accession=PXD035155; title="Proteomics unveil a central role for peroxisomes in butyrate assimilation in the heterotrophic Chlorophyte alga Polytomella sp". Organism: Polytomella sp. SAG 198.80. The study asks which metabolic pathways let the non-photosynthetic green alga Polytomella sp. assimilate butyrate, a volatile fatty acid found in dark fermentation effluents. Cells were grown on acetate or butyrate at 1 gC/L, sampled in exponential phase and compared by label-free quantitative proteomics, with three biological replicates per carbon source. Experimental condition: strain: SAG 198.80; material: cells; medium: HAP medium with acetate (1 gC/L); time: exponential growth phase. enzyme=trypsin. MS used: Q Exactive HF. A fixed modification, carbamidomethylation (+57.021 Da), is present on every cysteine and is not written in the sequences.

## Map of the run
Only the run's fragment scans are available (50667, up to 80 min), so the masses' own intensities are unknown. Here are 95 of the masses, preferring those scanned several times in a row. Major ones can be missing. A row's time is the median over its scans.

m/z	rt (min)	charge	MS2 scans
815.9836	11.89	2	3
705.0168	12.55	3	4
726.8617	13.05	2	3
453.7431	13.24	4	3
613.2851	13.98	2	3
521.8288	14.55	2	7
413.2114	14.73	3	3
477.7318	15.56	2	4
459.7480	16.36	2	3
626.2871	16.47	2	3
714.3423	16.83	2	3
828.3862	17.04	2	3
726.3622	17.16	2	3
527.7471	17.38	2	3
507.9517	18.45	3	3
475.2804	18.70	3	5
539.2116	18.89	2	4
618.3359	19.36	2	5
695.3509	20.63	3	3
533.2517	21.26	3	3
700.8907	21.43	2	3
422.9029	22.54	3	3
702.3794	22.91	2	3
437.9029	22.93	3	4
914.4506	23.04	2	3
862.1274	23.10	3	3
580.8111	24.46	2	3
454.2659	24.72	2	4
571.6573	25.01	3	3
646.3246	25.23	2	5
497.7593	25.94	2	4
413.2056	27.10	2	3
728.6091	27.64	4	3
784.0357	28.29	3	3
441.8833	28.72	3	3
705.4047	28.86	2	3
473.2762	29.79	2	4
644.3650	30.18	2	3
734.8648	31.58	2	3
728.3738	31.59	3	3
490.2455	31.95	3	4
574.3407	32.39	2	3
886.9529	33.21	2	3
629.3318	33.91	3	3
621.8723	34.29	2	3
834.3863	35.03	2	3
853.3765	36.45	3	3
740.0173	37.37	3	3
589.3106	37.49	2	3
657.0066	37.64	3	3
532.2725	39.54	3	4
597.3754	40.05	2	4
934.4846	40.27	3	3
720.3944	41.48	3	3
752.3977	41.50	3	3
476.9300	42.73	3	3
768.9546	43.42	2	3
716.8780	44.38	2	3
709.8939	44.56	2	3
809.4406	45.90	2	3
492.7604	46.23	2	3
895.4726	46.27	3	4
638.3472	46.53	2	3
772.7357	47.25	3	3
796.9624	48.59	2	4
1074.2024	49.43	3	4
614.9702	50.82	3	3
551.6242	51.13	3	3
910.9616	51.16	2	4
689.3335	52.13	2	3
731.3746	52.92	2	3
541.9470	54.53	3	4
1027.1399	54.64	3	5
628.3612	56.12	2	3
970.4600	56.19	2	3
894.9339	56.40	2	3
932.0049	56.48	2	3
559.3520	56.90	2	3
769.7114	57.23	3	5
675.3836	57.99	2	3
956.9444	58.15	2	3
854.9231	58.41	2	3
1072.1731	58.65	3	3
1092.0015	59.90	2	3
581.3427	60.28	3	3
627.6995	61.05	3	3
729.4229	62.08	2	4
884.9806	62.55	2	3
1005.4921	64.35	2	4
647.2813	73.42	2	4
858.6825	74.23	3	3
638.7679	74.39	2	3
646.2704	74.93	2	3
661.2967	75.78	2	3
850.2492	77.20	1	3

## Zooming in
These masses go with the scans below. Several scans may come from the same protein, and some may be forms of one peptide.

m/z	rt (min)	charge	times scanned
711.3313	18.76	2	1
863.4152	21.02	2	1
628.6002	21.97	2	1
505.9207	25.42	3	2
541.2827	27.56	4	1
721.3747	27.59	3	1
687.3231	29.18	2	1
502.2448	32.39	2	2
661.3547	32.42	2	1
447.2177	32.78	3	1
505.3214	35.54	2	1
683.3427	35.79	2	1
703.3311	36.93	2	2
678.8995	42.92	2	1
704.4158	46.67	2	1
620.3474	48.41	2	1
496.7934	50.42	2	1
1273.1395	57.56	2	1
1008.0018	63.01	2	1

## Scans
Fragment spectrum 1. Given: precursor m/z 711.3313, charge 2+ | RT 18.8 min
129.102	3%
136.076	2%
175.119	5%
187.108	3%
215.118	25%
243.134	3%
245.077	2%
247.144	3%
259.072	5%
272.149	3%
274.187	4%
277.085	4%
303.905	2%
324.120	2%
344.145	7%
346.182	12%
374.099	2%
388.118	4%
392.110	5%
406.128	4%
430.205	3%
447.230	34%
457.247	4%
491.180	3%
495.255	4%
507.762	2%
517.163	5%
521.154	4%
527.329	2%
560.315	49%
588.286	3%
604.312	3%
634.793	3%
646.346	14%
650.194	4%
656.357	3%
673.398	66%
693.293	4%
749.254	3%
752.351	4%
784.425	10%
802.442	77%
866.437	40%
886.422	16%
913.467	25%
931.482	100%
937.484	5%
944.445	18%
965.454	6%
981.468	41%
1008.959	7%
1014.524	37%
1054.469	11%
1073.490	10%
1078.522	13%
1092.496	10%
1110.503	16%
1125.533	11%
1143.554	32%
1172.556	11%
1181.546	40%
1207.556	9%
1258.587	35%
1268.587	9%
Top candidate: VDEM(ox)EELLTGNR
Confidence in the match: 99%
From: NADH dehydrogenase subunit 7 (PPAR00522_LOCUS17331, A0A7S0VKR5, Polytomella parva)
What each peak is: [(175.119, "y1+ +R"), (346.182, "y3+ +GN"), (447.230, "y4+ +T"), (560.315, "y5+ +L"), (673.398, "y6+ +L"), (802.442, "y7+ +E"), (931.482, "y8+ +E"), (1078.522, "y9+ +M(ox)"), (1207.556, "y10+ +E"), (344.145, "b3+ +VDE"), (491.180, "b4+ +M(ox)"), (430.205, "y4-NH3+"), (784.425, "y7-H2O+"), (913.467, "y8-H2O+"), (1014.524, "y9-CH4SO+"), (1258.587, "y11-CH4SO+"), (187.108, "a2+"), (243.134, "EL internal"), (245.077, "DE internal"), (277.085, "EM(ox) internal"), (374.099, "DEM(ox)-H2O internal"), (388.118, "EM(ox)E-H2O internal"), (392.110, "DEM(ox) internal"), (406.128, "EM(ox)E internal"), (521.154, "DEM(ox)E internal")]

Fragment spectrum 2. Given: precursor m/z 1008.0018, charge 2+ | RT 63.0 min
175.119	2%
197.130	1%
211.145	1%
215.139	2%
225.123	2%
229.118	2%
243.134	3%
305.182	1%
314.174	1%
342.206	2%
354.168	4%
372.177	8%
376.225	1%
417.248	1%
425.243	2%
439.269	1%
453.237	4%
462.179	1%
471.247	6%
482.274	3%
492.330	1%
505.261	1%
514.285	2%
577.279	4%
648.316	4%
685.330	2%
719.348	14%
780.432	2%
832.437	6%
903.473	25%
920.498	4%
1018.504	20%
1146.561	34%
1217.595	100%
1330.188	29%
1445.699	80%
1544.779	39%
Top candidate: no peptide assigned

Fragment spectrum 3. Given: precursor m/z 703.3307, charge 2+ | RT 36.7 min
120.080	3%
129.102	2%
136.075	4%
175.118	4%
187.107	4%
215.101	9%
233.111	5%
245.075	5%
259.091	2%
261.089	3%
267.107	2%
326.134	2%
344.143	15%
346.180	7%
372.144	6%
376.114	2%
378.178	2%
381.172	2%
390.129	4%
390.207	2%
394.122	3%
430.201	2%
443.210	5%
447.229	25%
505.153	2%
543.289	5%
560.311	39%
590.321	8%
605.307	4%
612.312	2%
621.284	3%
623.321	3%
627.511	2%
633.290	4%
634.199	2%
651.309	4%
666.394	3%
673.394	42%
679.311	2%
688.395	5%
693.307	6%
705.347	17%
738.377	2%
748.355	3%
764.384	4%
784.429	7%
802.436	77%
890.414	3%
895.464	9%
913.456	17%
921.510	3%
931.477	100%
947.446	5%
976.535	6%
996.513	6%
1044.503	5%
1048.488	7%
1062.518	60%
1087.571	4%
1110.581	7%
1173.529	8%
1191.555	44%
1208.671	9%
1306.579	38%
Relative to scan 1, the neutral mass is about 16.00 Da lighter. Shared peaks include that scan's b3+, y1+, y3+, y4+, y5+, y6+, y7+ and y8+. Shifted by that mass: that scan's y9+ to 1062.518, y10+ to 1191.555.
Top candidate: VDEMEELLTGNR
Confidence in the match: 99%
From: NADH dehydrogenase subunit 7 (PPAR00522_LOCUS17331, A0A7S0VKR5, Polytomella parva)
What each peak is: [(175.118, "y1+ +R"), (346.180, "y3+ +GN"), (447.229, "y4+ +T"), (560.311, "y5+ +L"), (673.394, "y6+ +L"), (802.436, "y7+ +E"), (931.477, "y8+ +E"), (1062.518, "y9+ +M"), (1191.555, "y10+ +E"), (1306.579, "y11+ +D"), (215.101, "b2+ +VD"), (344.143, "b3+ +E"), (430.201, "y4-NH3+"), (543.289, "y5-NH3+"), (784.429, "y7-H2O+"), (1044.503, "y9-H2O+"), (326.134, "b3-H2O+"), (187.107, "a2+"), (245.075, "DE internal"), (259.091, "EE internal"), (261.089, "EM internal"), (376.114, "DEM internal"), (390.129, "EME internal"), (505.153, "DEME internal")]

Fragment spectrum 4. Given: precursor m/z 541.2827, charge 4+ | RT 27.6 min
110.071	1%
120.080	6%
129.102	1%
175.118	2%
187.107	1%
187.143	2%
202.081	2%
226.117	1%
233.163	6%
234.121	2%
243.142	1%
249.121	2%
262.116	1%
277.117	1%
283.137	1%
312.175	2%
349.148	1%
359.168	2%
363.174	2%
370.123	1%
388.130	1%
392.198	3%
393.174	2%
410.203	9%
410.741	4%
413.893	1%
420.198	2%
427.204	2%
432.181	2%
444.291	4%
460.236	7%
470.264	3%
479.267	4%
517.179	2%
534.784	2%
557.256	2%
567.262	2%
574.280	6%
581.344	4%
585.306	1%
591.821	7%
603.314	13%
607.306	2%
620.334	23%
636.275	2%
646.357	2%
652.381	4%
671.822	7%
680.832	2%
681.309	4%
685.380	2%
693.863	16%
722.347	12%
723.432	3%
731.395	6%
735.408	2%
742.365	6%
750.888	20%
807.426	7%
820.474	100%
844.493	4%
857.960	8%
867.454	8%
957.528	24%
Top candidate: VSNFTINFGPQHPAAHGVLR
Confidence in the match: 99%
From: NADH dehydrogenase subunit 7 (PPAR00522_LOCUS17331, A0A7S0VKR5, Polytomella parva)
What each peak is: [(175.118, "y1+ +R"), (444.291, "y4+ +GVL"), (581.344, "y5+ +H"), (652.381, "y6+ +A"), (723.432, "y7+ +A"), (820.474, "y8+ +P"), (410.741, "y8++"), (957.528, "y9+ +H"), (479.267, "y9++"), (591.821, "y11++ +PQ"), (620.334, "y12++ +G"), (413.893, "y12+++"), (693.863, "y13++ +F"), (750.888, "y14++ +N"), (807.426, "y15++ +I"), (857.960, "y16++ +T"), (187.107, "b2+ +VS"), (671.822, "b12++"), (534.784, "y10-NH3++"), (742.365, "y14-NH3++"), (283.137, "b3-H2O+"), (202.081, "SN internal"), (226.117, "PQ internal"), (234.121, "NF-CO internal"), (249.121, "FT internal"), (262.116, "NF internal"), (349.148, "SNF internal"), (363.174, "PQH internal"), (420.198, "GPQH internal"), (110.071, "imm(H)"), (120.080, "imm(F)")]

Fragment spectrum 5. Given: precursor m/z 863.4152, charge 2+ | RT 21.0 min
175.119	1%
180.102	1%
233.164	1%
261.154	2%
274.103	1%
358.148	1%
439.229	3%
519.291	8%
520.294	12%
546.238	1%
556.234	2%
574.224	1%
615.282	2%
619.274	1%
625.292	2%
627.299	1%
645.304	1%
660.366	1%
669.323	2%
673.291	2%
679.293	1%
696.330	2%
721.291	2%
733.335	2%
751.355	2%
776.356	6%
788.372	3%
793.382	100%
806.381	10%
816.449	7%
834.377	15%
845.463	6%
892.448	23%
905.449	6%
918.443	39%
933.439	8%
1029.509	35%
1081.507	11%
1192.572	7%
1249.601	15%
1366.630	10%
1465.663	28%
Top candidate: LFSEGYHVPAGETYR
Confidence in the match: 99%
From: NADH dehydrogenase subunit 7 (PPAR00522_LOCUS17331, A0A7S0VKR5, Polytomella parva)
What each peak is: [(175.119, "y1+ +R"), (439.229, "y3+ +TY"), (625.292, "y5+ +GE"), (696.330, "y6+ +A"), (793.382, "y7+ +P"), (892.448, "y8+ +V"), (1029.509, "y9+ +H"), (1192.572, "y10+ +Y"), (1249.601, "y11+ +G"), (1465.663, "y13+ +SE"), (733.335, "y13++"), (834.377, "b7+"), (933.439, "b8+ +V"), (776.356, "b14++"), (233.164, "a2+"), (806.381, "a7+"), (905.449, "a8+"), (274.103, "SEG internal"), (358.148, "GYH internal"), (619.274, "PAGETY internal")]

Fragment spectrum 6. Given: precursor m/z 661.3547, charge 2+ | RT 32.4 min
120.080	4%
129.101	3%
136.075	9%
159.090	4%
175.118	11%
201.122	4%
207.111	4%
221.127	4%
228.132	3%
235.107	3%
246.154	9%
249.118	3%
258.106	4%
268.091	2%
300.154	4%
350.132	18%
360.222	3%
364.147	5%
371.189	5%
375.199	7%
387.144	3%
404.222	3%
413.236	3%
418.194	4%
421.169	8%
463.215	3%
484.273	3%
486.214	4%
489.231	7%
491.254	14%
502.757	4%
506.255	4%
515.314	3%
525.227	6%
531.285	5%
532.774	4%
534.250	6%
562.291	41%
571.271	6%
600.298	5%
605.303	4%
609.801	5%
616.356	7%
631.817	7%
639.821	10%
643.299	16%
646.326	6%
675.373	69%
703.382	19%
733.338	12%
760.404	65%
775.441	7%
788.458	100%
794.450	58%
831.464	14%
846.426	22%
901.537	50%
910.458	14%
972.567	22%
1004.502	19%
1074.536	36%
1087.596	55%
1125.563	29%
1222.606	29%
Top candidate: YADALLIASTAGR
Confidence in the match: 99%
From: Sec16 Sec23-binding domain-containing protein (PPAR00522_LOCUS8490, A0A7S0UY62, Polytomella parva)
What each peak is: [(175.118, "y1+ +R"), (404.222, "y4+ +TAG"), (491.254, "y5+ +S"), (562.291, "y6+ +A"), (675.373, "y7+ +I"), (788.458, "y8+ +L"), (901.537, "y9+ +L"), (972.567, "y10+ +A"), (1087.596, "y11+ +D"), (235.107, "b2+ +YA"), (350.132, "b3+ +D"), (421.169, "b4+ +A"), (534.250, "b5+ +L"), (831.464, "b8+ +LIA"), (207.111, "a2+"), (506.255, "a5+"), (258.106, "ADA internal"), (300.154, "DAL internal"), (371.189, "ADAL internal"), (413.236, "DALL internal"), (136.075, "imm(Y)")]

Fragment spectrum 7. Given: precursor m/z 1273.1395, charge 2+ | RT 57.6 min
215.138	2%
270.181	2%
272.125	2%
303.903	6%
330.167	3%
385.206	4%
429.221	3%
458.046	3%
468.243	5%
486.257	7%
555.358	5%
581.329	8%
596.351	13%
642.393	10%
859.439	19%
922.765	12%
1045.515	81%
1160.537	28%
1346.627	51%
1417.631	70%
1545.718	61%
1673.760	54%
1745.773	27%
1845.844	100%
Top candidate: TIDVGLVTAQQAWDWGCSGPILR selected as M+2
Confidence in the match: 99%
From: NADH dehydrogenase subunit 7 (PPAR00522_LOCUS17331, A0A7S0VKR5, Polytomella parva)
What each peak is: [(555.358, "y5+"), (642.393, "y6+ +S"), (859.439, "y8+ +GC"), (1045.515, "y9+ +W"), (1160.537, "y10+ +D"), (1346.627, "y11+ +W"), (1545.718, "y13+ +QA"), (1673.760, "y14+ +Q"), (1845.844, "y16+ +TA"), (215.138, "b2+ +TI"), (330.167, "b3+ +D"), (486.257, "b5+ +VG"), (468.243, "b5-H2O+"), (581.329, "b6-H2O+"), (270.181, "VGL internal"), (272.125, "DVG internal"), (385.206, "IDVG internal")]

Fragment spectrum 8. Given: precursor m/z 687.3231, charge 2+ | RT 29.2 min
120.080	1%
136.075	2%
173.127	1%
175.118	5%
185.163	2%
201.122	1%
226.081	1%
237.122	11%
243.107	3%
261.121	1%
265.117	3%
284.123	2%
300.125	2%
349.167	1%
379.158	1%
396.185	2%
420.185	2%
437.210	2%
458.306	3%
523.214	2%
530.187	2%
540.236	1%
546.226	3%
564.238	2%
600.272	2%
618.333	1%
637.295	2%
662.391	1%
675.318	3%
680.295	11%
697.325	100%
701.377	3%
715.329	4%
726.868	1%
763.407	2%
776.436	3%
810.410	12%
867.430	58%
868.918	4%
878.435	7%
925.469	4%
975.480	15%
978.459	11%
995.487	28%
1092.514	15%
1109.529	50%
Top candidate: TYNQGIPYFDR
Confidence in the match: 99%
From: NADH dehydrogenase subunit 7 (PPAR00522_LOCUS17331, A0A7S0VKR5, Polytomella parva)
What each peak is: [(175.118, "y1+ +R"), (437.210, "y3+ +FD"), (600.272, "y4+ +Y"), (697.325, "y5+ +P"), (349.167, "y5++"), (810.410, "y6+ +I"), (867.430, "y7+ +G"), (995.487, "y8+ +Q"), (1109.529, "y9+ +N"), (265.117, "b2+ +TY"), (379.158, "b3+ +N"), (564.238, "b5+ +QG"), (420.185, "y3-NH3+"), (680.295, "y5-NH3+"), (978.459, "y8-NH3+"), (546.226, "b5-H2O+"), (237.122, "a2+"), (243.107, "NQ internal"), (261.121, "PY internal"), (523.214, "PYFD internal"), (120.080, "imm(F)"), (136.075, "imm(Y)")]

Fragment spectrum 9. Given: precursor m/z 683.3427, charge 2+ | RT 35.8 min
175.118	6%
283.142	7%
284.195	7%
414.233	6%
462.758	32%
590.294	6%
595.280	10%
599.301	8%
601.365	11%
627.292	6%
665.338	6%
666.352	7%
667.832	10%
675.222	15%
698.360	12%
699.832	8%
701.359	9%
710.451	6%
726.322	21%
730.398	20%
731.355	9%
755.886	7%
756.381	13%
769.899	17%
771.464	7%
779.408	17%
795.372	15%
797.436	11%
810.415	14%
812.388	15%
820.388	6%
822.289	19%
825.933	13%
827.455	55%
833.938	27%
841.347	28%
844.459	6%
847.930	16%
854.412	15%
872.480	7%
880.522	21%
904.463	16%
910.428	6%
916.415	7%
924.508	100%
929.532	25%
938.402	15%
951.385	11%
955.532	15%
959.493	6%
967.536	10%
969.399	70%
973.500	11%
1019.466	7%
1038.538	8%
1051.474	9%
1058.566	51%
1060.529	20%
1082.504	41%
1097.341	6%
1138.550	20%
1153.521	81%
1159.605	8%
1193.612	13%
Top candidate: VLAIQDMGFSER
Confidence in the match: 99%
From: Ubiquitinyl hydrolase 1 (PPAR00522_LOCUS19978, A0A7S0VGW1, Polytomella parva)
What each peak is: [(175.118, "y1+ +R"), (595.280, "y5+"), (726.322, "y6+ +M"), (841.347, "y7+ +D"), (969.399, "y8+ +Q"), (1153.521, "y10+ +AI"), (284.195, "b3+ +VLA"), (951.385, "y8-H2O+"), (810.415, "b8-H2O+")]

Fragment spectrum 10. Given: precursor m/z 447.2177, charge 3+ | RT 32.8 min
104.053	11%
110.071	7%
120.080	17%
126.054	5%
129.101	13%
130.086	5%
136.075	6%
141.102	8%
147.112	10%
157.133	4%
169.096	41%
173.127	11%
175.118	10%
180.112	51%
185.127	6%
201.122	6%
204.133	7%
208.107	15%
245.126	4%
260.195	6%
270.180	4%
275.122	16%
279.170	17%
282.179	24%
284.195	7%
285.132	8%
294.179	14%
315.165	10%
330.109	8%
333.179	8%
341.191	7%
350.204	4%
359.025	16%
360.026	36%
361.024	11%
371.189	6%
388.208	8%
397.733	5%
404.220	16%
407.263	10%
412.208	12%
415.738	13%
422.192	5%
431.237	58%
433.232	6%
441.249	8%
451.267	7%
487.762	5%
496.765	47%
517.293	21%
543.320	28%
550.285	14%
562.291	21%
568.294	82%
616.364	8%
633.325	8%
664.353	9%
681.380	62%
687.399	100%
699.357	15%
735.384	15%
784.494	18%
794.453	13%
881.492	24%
Top candidate: (pyro)-QSMESLIHHFK
Confidence in the match: 99%
From: NADH dehydrogenase subunit 7 (PPAR00522_LOCUS17331, A0A7S0VKR5, Polytomella parva)
What each peak is: [(147.112, "y1+ +K"), (294.179, "y2+ +F"), (431.237, "y3+ +H"), (568.294, "y4+ +H"), (681.380, "y5+ +I"), (341.191, "y5++"), (794.453, "y6+ +L"), (397.733, "y6++"), (881.492, "y7+ +S"), (441.249, "y7++"), (330.109, "b3+ +(pyro)-QSM"), (129.101, "y1-H2O+"), (130.086, "y1-NH3+"), (550.285, "y4-H2O+"), (664.353, "y5-NH3+"), (496.765, "y8-H2O++"), (562.291, "y9-H2O++"), (388.208, "IHH internal"), (422.192, "HHF internal"), (104.053, "imm(M)"), (110.071, "imm(H)"), (120.080, "imm(F)")]

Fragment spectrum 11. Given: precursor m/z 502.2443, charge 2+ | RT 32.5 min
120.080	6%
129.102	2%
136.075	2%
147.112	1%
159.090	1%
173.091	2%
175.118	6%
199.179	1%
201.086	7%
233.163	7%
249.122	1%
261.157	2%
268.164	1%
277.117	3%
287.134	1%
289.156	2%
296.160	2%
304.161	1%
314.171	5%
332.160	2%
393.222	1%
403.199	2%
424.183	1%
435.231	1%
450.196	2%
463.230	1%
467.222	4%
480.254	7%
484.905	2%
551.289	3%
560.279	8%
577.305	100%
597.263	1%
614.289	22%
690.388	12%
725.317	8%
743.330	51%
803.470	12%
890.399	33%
Top candidate: LFEFYER
Confidence in the match: 99%
From: NADH dehydrogenase subunit 7 (PPAR00522_LOCUS17331, A0A7S0VKR5, Polytomella parva)
What each peak is: [(175.118, "y1+ +R"), (304.161, "y2+ +E"), (467.222, "y3+ +Y"), (614.289, "y4+ +F"), (743.330, "y5+ +E"), (890.399, "y6+ +F"), (261.157, "b2+ +LF"), (287.134, "y2-NH3+"), (450.196, "y3-NH3+"), (597.263, "y4-NH3+"), (725.317, "y5-H2O+"), (233.163, "a2+"), (249.122, "FE-CO internal"), (277.117, "FE internal"), (424.183, "FEF internal"), (120.080, "imm(F)"), (136.075, "imm(Y)")]

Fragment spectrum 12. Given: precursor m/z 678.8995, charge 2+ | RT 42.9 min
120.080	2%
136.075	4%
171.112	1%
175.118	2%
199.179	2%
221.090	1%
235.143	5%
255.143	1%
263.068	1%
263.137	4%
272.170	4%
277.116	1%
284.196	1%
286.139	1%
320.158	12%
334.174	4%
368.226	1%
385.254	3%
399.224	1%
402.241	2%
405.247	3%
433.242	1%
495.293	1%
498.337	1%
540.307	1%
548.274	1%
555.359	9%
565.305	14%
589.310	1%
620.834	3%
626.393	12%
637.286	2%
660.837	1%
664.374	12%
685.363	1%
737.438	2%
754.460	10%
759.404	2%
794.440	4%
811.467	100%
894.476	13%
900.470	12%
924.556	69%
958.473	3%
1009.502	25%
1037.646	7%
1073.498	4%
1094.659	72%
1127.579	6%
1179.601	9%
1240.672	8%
Top candidate: VYGLLGQAGILPR
Confidence in the match: 99%
From: Mitochondrial ribosomal protein S16 (PPAR00522_LOCUS285, A0A7S0UIM7, Polytomella parva)
What each peak is: [(175.118, "y1+ +R"), (272.170, "y2+ +P"), (385.254, "y3+ +L"), (498.337, "y4+ +I"), (555.359, "y5+ +G"), (626.393, "y6+ +A"), (754.460, "y7+ +Q"), (811.467, "y8+ +G"), (924.556, "y9+ +L"), (1037.646, "y10+ +L"), (1094.659, "y11+ +G"), (263.137, "b2+ +VY"), (320.158, "b3+ +G"), (433.242, "b4+ +L"), (255.143, "y2-NH3+"), (368.226, "y3-NH3+"), (794.440, "y8-NH3+"), (235.143, "a2+"), (405.247, "a4+"), (221.090, "YG internal"), (334.174, "YGL internal"), (136.075, "imm(Y)")]
Looks chimeric with: LGLDM(ox)FVYQVR, 2+, precursor 678.85. Ions: b2+ 171.112, b3+ 284.196, b4+ 399.224, y3+ 402.241, y4+ 565.305, y5+ 664.374, y7+ 958.473, y8+ 1073.498

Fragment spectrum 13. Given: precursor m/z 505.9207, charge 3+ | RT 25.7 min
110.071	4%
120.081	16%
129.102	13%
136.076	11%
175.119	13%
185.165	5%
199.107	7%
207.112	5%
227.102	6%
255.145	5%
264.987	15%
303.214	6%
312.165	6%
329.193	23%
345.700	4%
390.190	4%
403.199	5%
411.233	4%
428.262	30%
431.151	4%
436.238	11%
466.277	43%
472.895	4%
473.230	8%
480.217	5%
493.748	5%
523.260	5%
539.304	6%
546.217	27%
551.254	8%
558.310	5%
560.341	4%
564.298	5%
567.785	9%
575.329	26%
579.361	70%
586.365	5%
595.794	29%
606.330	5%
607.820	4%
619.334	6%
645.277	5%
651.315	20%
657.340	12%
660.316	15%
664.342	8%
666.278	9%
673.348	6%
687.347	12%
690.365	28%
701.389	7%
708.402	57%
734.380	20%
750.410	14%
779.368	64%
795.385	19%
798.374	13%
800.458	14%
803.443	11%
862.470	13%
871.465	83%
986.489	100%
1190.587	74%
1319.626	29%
Top candidate: no confident match

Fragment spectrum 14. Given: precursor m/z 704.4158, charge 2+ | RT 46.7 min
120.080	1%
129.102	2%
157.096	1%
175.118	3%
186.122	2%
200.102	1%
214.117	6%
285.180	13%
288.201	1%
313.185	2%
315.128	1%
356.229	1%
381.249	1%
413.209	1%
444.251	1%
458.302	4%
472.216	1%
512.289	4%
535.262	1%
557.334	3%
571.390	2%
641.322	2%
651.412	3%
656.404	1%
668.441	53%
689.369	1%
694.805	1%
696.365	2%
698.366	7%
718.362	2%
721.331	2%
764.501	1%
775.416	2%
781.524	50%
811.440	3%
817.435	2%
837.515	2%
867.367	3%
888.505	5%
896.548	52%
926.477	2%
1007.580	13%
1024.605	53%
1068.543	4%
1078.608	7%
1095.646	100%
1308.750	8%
Top candidate: VGGVAQDLPIGLLR
Confidence in the match: 99%
From: NADH dehydrogenase subunit 7 (PPAR00522_LOCUS17331, A0A7S0VKR5, Polytomella parva)
What each peak is: [(175.118, "y1+ +R"), (288.201, "y2+ +L"), (458.302, "y4+ +GL"), (571.390, "y5+ +I"), (668.441, "y6+ +P"), (781.524, "y7+ +L"), (896.548, "y8+ +D"), (1024.605, "y9+ +Q"), (1095.646, "y10+ +A"), (1308.750, "y13+ +GGV"), (157.096, "b2+ +VG"), (214.117, "b3+ +G"), (313.185, "b4+ +V"), (651.412, "y6-NH3+"), (764.501, "y7-NH3+"), (1007.580, "y9-NH3+"), (1078.608, "y10-NH3+"), (129.102, "a2+"), (186.122, "a3+"), (200.102, "AQ internal"), (315.128, "AQD internal"), (381.249, "LPIG internal")]

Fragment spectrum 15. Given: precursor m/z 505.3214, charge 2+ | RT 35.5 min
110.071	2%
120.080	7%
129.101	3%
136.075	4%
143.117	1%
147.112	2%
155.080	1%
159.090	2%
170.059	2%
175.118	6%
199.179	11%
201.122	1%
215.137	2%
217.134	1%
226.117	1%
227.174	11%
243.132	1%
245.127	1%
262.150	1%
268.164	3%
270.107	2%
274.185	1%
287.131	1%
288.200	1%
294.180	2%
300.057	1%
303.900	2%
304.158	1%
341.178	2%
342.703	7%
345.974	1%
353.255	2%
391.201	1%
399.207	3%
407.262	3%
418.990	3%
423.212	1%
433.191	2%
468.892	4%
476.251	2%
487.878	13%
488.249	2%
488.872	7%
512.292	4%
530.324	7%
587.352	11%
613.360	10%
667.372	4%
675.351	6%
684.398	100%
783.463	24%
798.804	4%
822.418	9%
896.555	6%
Top candidate: ILVPGLIER
Confidence in the match: 99%
From: TOG domain-containing protein (PPAR00522_LOCUS5960, A0A7S0UYI6, Polytomella parva)
What each peak is: [(175.118, "y1+ +R"), (304.158, "y2+ +E"), (530.324, "y4+ +LI"), (587.352, "y5+ +G"), (294.180, "y5++"), (684.398, "y6+ +P"), (342.703, "y6++"), (783.463, "y7+ +V"), (896.555, "y8+ +L"), (227.174, "b2+ +IL"), (287.131, "y2-NH3+"), (667.372, "y6-NH3+"), (199.179, "a2+"), (155.080, "PG internal"), (215.137, "IE-CO internal"), (243.132, "IE internal"), (268.164, "PGL internal")]

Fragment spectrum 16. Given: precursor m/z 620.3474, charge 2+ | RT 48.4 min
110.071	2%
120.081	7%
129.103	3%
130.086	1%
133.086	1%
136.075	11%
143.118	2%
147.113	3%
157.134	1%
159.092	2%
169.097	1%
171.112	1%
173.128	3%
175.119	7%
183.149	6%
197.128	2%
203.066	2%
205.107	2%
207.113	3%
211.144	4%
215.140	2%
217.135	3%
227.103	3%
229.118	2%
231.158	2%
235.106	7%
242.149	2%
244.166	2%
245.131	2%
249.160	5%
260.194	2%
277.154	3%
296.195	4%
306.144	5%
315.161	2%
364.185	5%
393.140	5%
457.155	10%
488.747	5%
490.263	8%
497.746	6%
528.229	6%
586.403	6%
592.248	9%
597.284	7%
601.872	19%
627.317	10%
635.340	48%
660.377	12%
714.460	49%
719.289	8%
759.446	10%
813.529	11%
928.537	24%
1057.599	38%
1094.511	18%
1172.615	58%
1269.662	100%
Top candidate: unassigned

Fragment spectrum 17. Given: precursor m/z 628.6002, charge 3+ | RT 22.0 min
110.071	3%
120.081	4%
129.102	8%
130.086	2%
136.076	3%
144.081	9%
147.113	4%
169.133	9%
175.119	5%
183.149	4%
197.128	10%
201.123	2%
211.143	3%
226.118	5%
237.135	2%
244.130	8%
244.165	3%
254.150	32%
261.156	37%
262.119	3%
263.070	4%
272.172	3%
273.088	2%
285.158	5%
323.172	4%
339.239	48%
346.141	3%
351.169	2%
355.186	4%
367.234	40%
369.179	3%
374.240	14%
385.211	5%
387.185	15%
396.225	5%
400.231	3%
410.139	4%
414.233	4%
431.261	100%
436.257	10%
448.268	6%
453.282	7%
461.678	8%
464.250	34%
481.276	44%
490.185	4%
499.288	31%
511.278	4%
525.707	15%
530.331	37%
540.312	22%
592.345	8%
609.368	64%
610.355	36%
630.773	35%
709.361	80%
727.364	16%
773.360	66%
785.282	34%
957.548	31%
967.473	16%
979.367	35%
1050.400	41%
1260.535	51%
Top candidate: M(ox)DFNVPIAGHGDCYDR selected as M+1
Confidence in the match: 95%
From: NADH dehydrogenase subunit 7 (PPAR00522_LOCUS17331, A0A7S0VKR5, Polytomella parva)
What each peak is: [(175.119, "y1+ +R"), (785.282, "y6+"), (461.678, "y7++ +H"), (979.367, "y8+ +G"), (490.185, "y8++"), (1050.400, "y9+ +A"), (525.707, "y9++"), (1260.535, "y11+ +PI"), (630.773, "y11++"), (263.070, "b2+ +M(ox)D"), (410.139, "b3+ +F"), (346.141, "b3-CH4SO+"), (110.071, "imm(H)"), (120.081, "imm(F)"), (136.076, "imm(Y)")]

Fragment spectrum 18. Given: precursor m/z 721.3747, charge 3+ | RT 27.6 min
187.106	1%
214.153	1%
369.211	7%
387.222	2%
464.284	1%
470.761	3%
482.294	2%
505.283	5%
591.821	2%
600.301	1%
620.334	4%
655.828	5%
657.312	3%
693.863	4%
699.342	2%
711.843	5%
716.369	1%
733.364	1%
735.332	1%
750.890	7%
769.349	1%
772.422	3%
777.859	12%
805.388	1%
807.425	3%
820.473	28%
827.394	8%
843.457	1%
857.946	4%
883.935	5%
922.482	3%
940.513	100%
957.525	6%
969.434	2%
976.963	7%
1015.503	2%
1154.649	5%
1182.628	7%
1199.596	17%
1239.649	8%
Same neutral mass as scan 4, in a different charge state and at about the same time. Shared peaks include that scan's y8+, y9+, y11++, y12++, y13++, y14++, y15++ and y16++.
Top candidate: VSNFTINFGPQHPAAHGVLR
Confidence in the match: 90%
From: NADH dehydrogenase subunit 7 (PPAR00522_LOCUS17331, A0A7S0VKR5, Polytomella parva)
What each peak is: [(820.473, "y8+"), (957.525, "y9+ +H"), (1182.628, "y11+ +PQ"), (591.821, "y11++"), (1239.649, "y12+ +G"), (620.334, "y12++"), (693.863, "y13++ +F"), (750.890, "y14++ +N"), (807.425, "y15++ +I"), (857.946, "y16++ +T"), (187.106, "b2+ +VS"), (940.513, "y9-NH3+"), (470.761, "y9-NH3++"), (922.482, "y17-H2O++"), (711.843, "b13-NH3++")]

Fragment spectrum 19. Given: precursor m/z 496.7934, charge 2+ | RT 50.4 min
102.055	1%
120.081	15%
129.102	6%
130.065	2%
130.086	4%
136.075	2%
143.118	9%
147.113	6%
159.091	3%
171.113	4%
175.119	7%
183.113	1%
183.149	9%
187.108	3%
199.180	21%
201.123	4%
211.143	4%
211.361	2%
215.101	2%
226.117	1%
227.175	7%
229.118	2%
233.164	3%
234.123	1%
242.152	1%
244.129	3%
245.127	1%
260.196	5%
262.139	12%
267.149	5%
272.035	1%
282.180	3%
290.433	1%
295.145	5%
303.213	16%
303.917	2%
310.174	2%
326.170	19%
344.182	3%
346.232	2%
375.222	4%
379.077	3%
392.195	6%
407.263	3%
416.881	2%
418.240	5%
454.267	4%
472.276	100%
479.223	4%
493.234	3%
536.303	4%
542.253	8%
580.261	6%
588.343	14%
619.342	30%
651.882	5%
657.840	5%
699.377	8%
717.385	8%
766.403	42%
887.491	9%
Top candidate: LLFFPLDK
Confidence in the match: 99%
From: non-specific serine/threonine protein kinase (PPAR00522_LOCUS4740, A0A7S0YC35, Polytomella parva)
What each peak is: [(147.113, "y1+ +K"), (262.139, "y2+ +D"), (375.222, "y3+ +L"), (472.276, "y4+ +P"), (619.342, "y5+ +F"), (310.174, "y5++"), (766.403, "y6+ +F"), (227.175, "b2+ +LL"), (129.102, "y1-H2O+"), (130.086, "y1-NH3+"), (244.129, "y2-H2O+"), (454.267, "y4-H2O+"), (199.180, "a2+"), (183.149, "PL-CO internal"), (201.123, "LD-CO internal"), (211.143, "PL internal"), (229.118, "LD internal"), (245.127, "FP internal"), (267.149, "FF-CO internal"), (295.145, "FF internal"), (326.170, "PLD internal"), (392.195, "FFP internal"), (120.081, "imm(F)")]

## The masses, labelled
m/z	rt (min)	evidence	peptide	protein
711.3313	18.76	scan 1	VDEM(ox)EELLTGNR	NADH dehydrogenase subunit 7 (A0A7S0VKR5)
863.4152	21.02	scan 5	LFSEGYHVPAGETYR	NADH dehydrogenase subunit 7 (A0A7S0VKR5)
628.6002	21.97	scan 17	M(ox)DFNVPIAGHGDCYDR selected as M+1	NADH dehydrogenase subunit 7 (A0A7S0VKR5)
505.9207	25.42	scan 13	not assigned	-
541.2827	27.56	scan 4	VSNFTINFGPQHPAAHGVLR	NADH dehydrogenase subunit 7 (A0A7S0VKR5)
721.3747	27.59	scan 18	VSNFTINFGPQHPAAHGVLR	NADH dehydrogenase subunit 7 (A0A7S0VKR5)
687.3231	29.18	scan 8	TYNQGIPYFDR	NADH dehydrogenase subunit 7 (A0A7S0VKR5)
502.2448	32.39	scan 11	LFEFYER	NADH dehydrogenase subunit 7 (A0A7S0VKR5)
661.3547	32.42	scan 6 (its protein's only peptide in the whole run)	YADALLIASTAGR	Sec16 Sec23-binding domain-containing protein (A0A7S0UY62) (rests on one peptide)
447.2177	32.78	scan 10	(pyro)-QSMESLIHHFK	NADH dehydrogenase subunit 7 (A0A7S0VKR5)
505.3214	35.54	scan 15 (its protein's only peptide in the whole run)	ILVPGLIER	TOG domain-containing protein (A0A7S0UYI6) (rests on one peptide)
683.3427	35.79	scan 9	VLAIQDMGFSER	Ubiquitinyl hydrolase 1 (A0A7S0VGW1)
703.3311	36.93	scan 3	VDEMEELLTGNR	NADH dehydrogenase subunit 7 (A0A7S0VKR5)
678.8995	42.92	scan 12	VYGLLGQAGILPR	Mitochondrial ribosomal protein S16 (A0A7S0UIM7)
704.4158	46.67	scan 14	VGGVAQDLPIGLLR	NADH dehydrogenase subunit 7 (A0A7S0VKR5)
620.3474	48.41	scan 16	not assigned	-
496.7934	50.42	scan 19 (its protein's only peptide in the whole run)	LLFFPLDK	non-specific serine/threonine protein kinase (A0A7S0YC35) (rests on one peptide)
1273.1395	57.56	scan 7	TIDVGLVTAQQAWDWGCSGPILR selected as M+2	NADH dehydrogenase subunit 7 (A0A7S0VKR5)
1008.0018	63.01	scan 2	not assigned	-

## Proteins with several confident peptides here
- Scans 1, 3, 4, 5, 7, 8, 10, 11, 14, 17 and 18: 9 peptides of NADH dehydrogenase subunit 7 (PPAR00522_LOCUS17331, A0A7S0VKR5, Polytomella parva). These scans cover residues 74-93, 125-135, 207-213, 226-239, 252-263, 269-291, 311-326 and 370-395 of its 460 residues.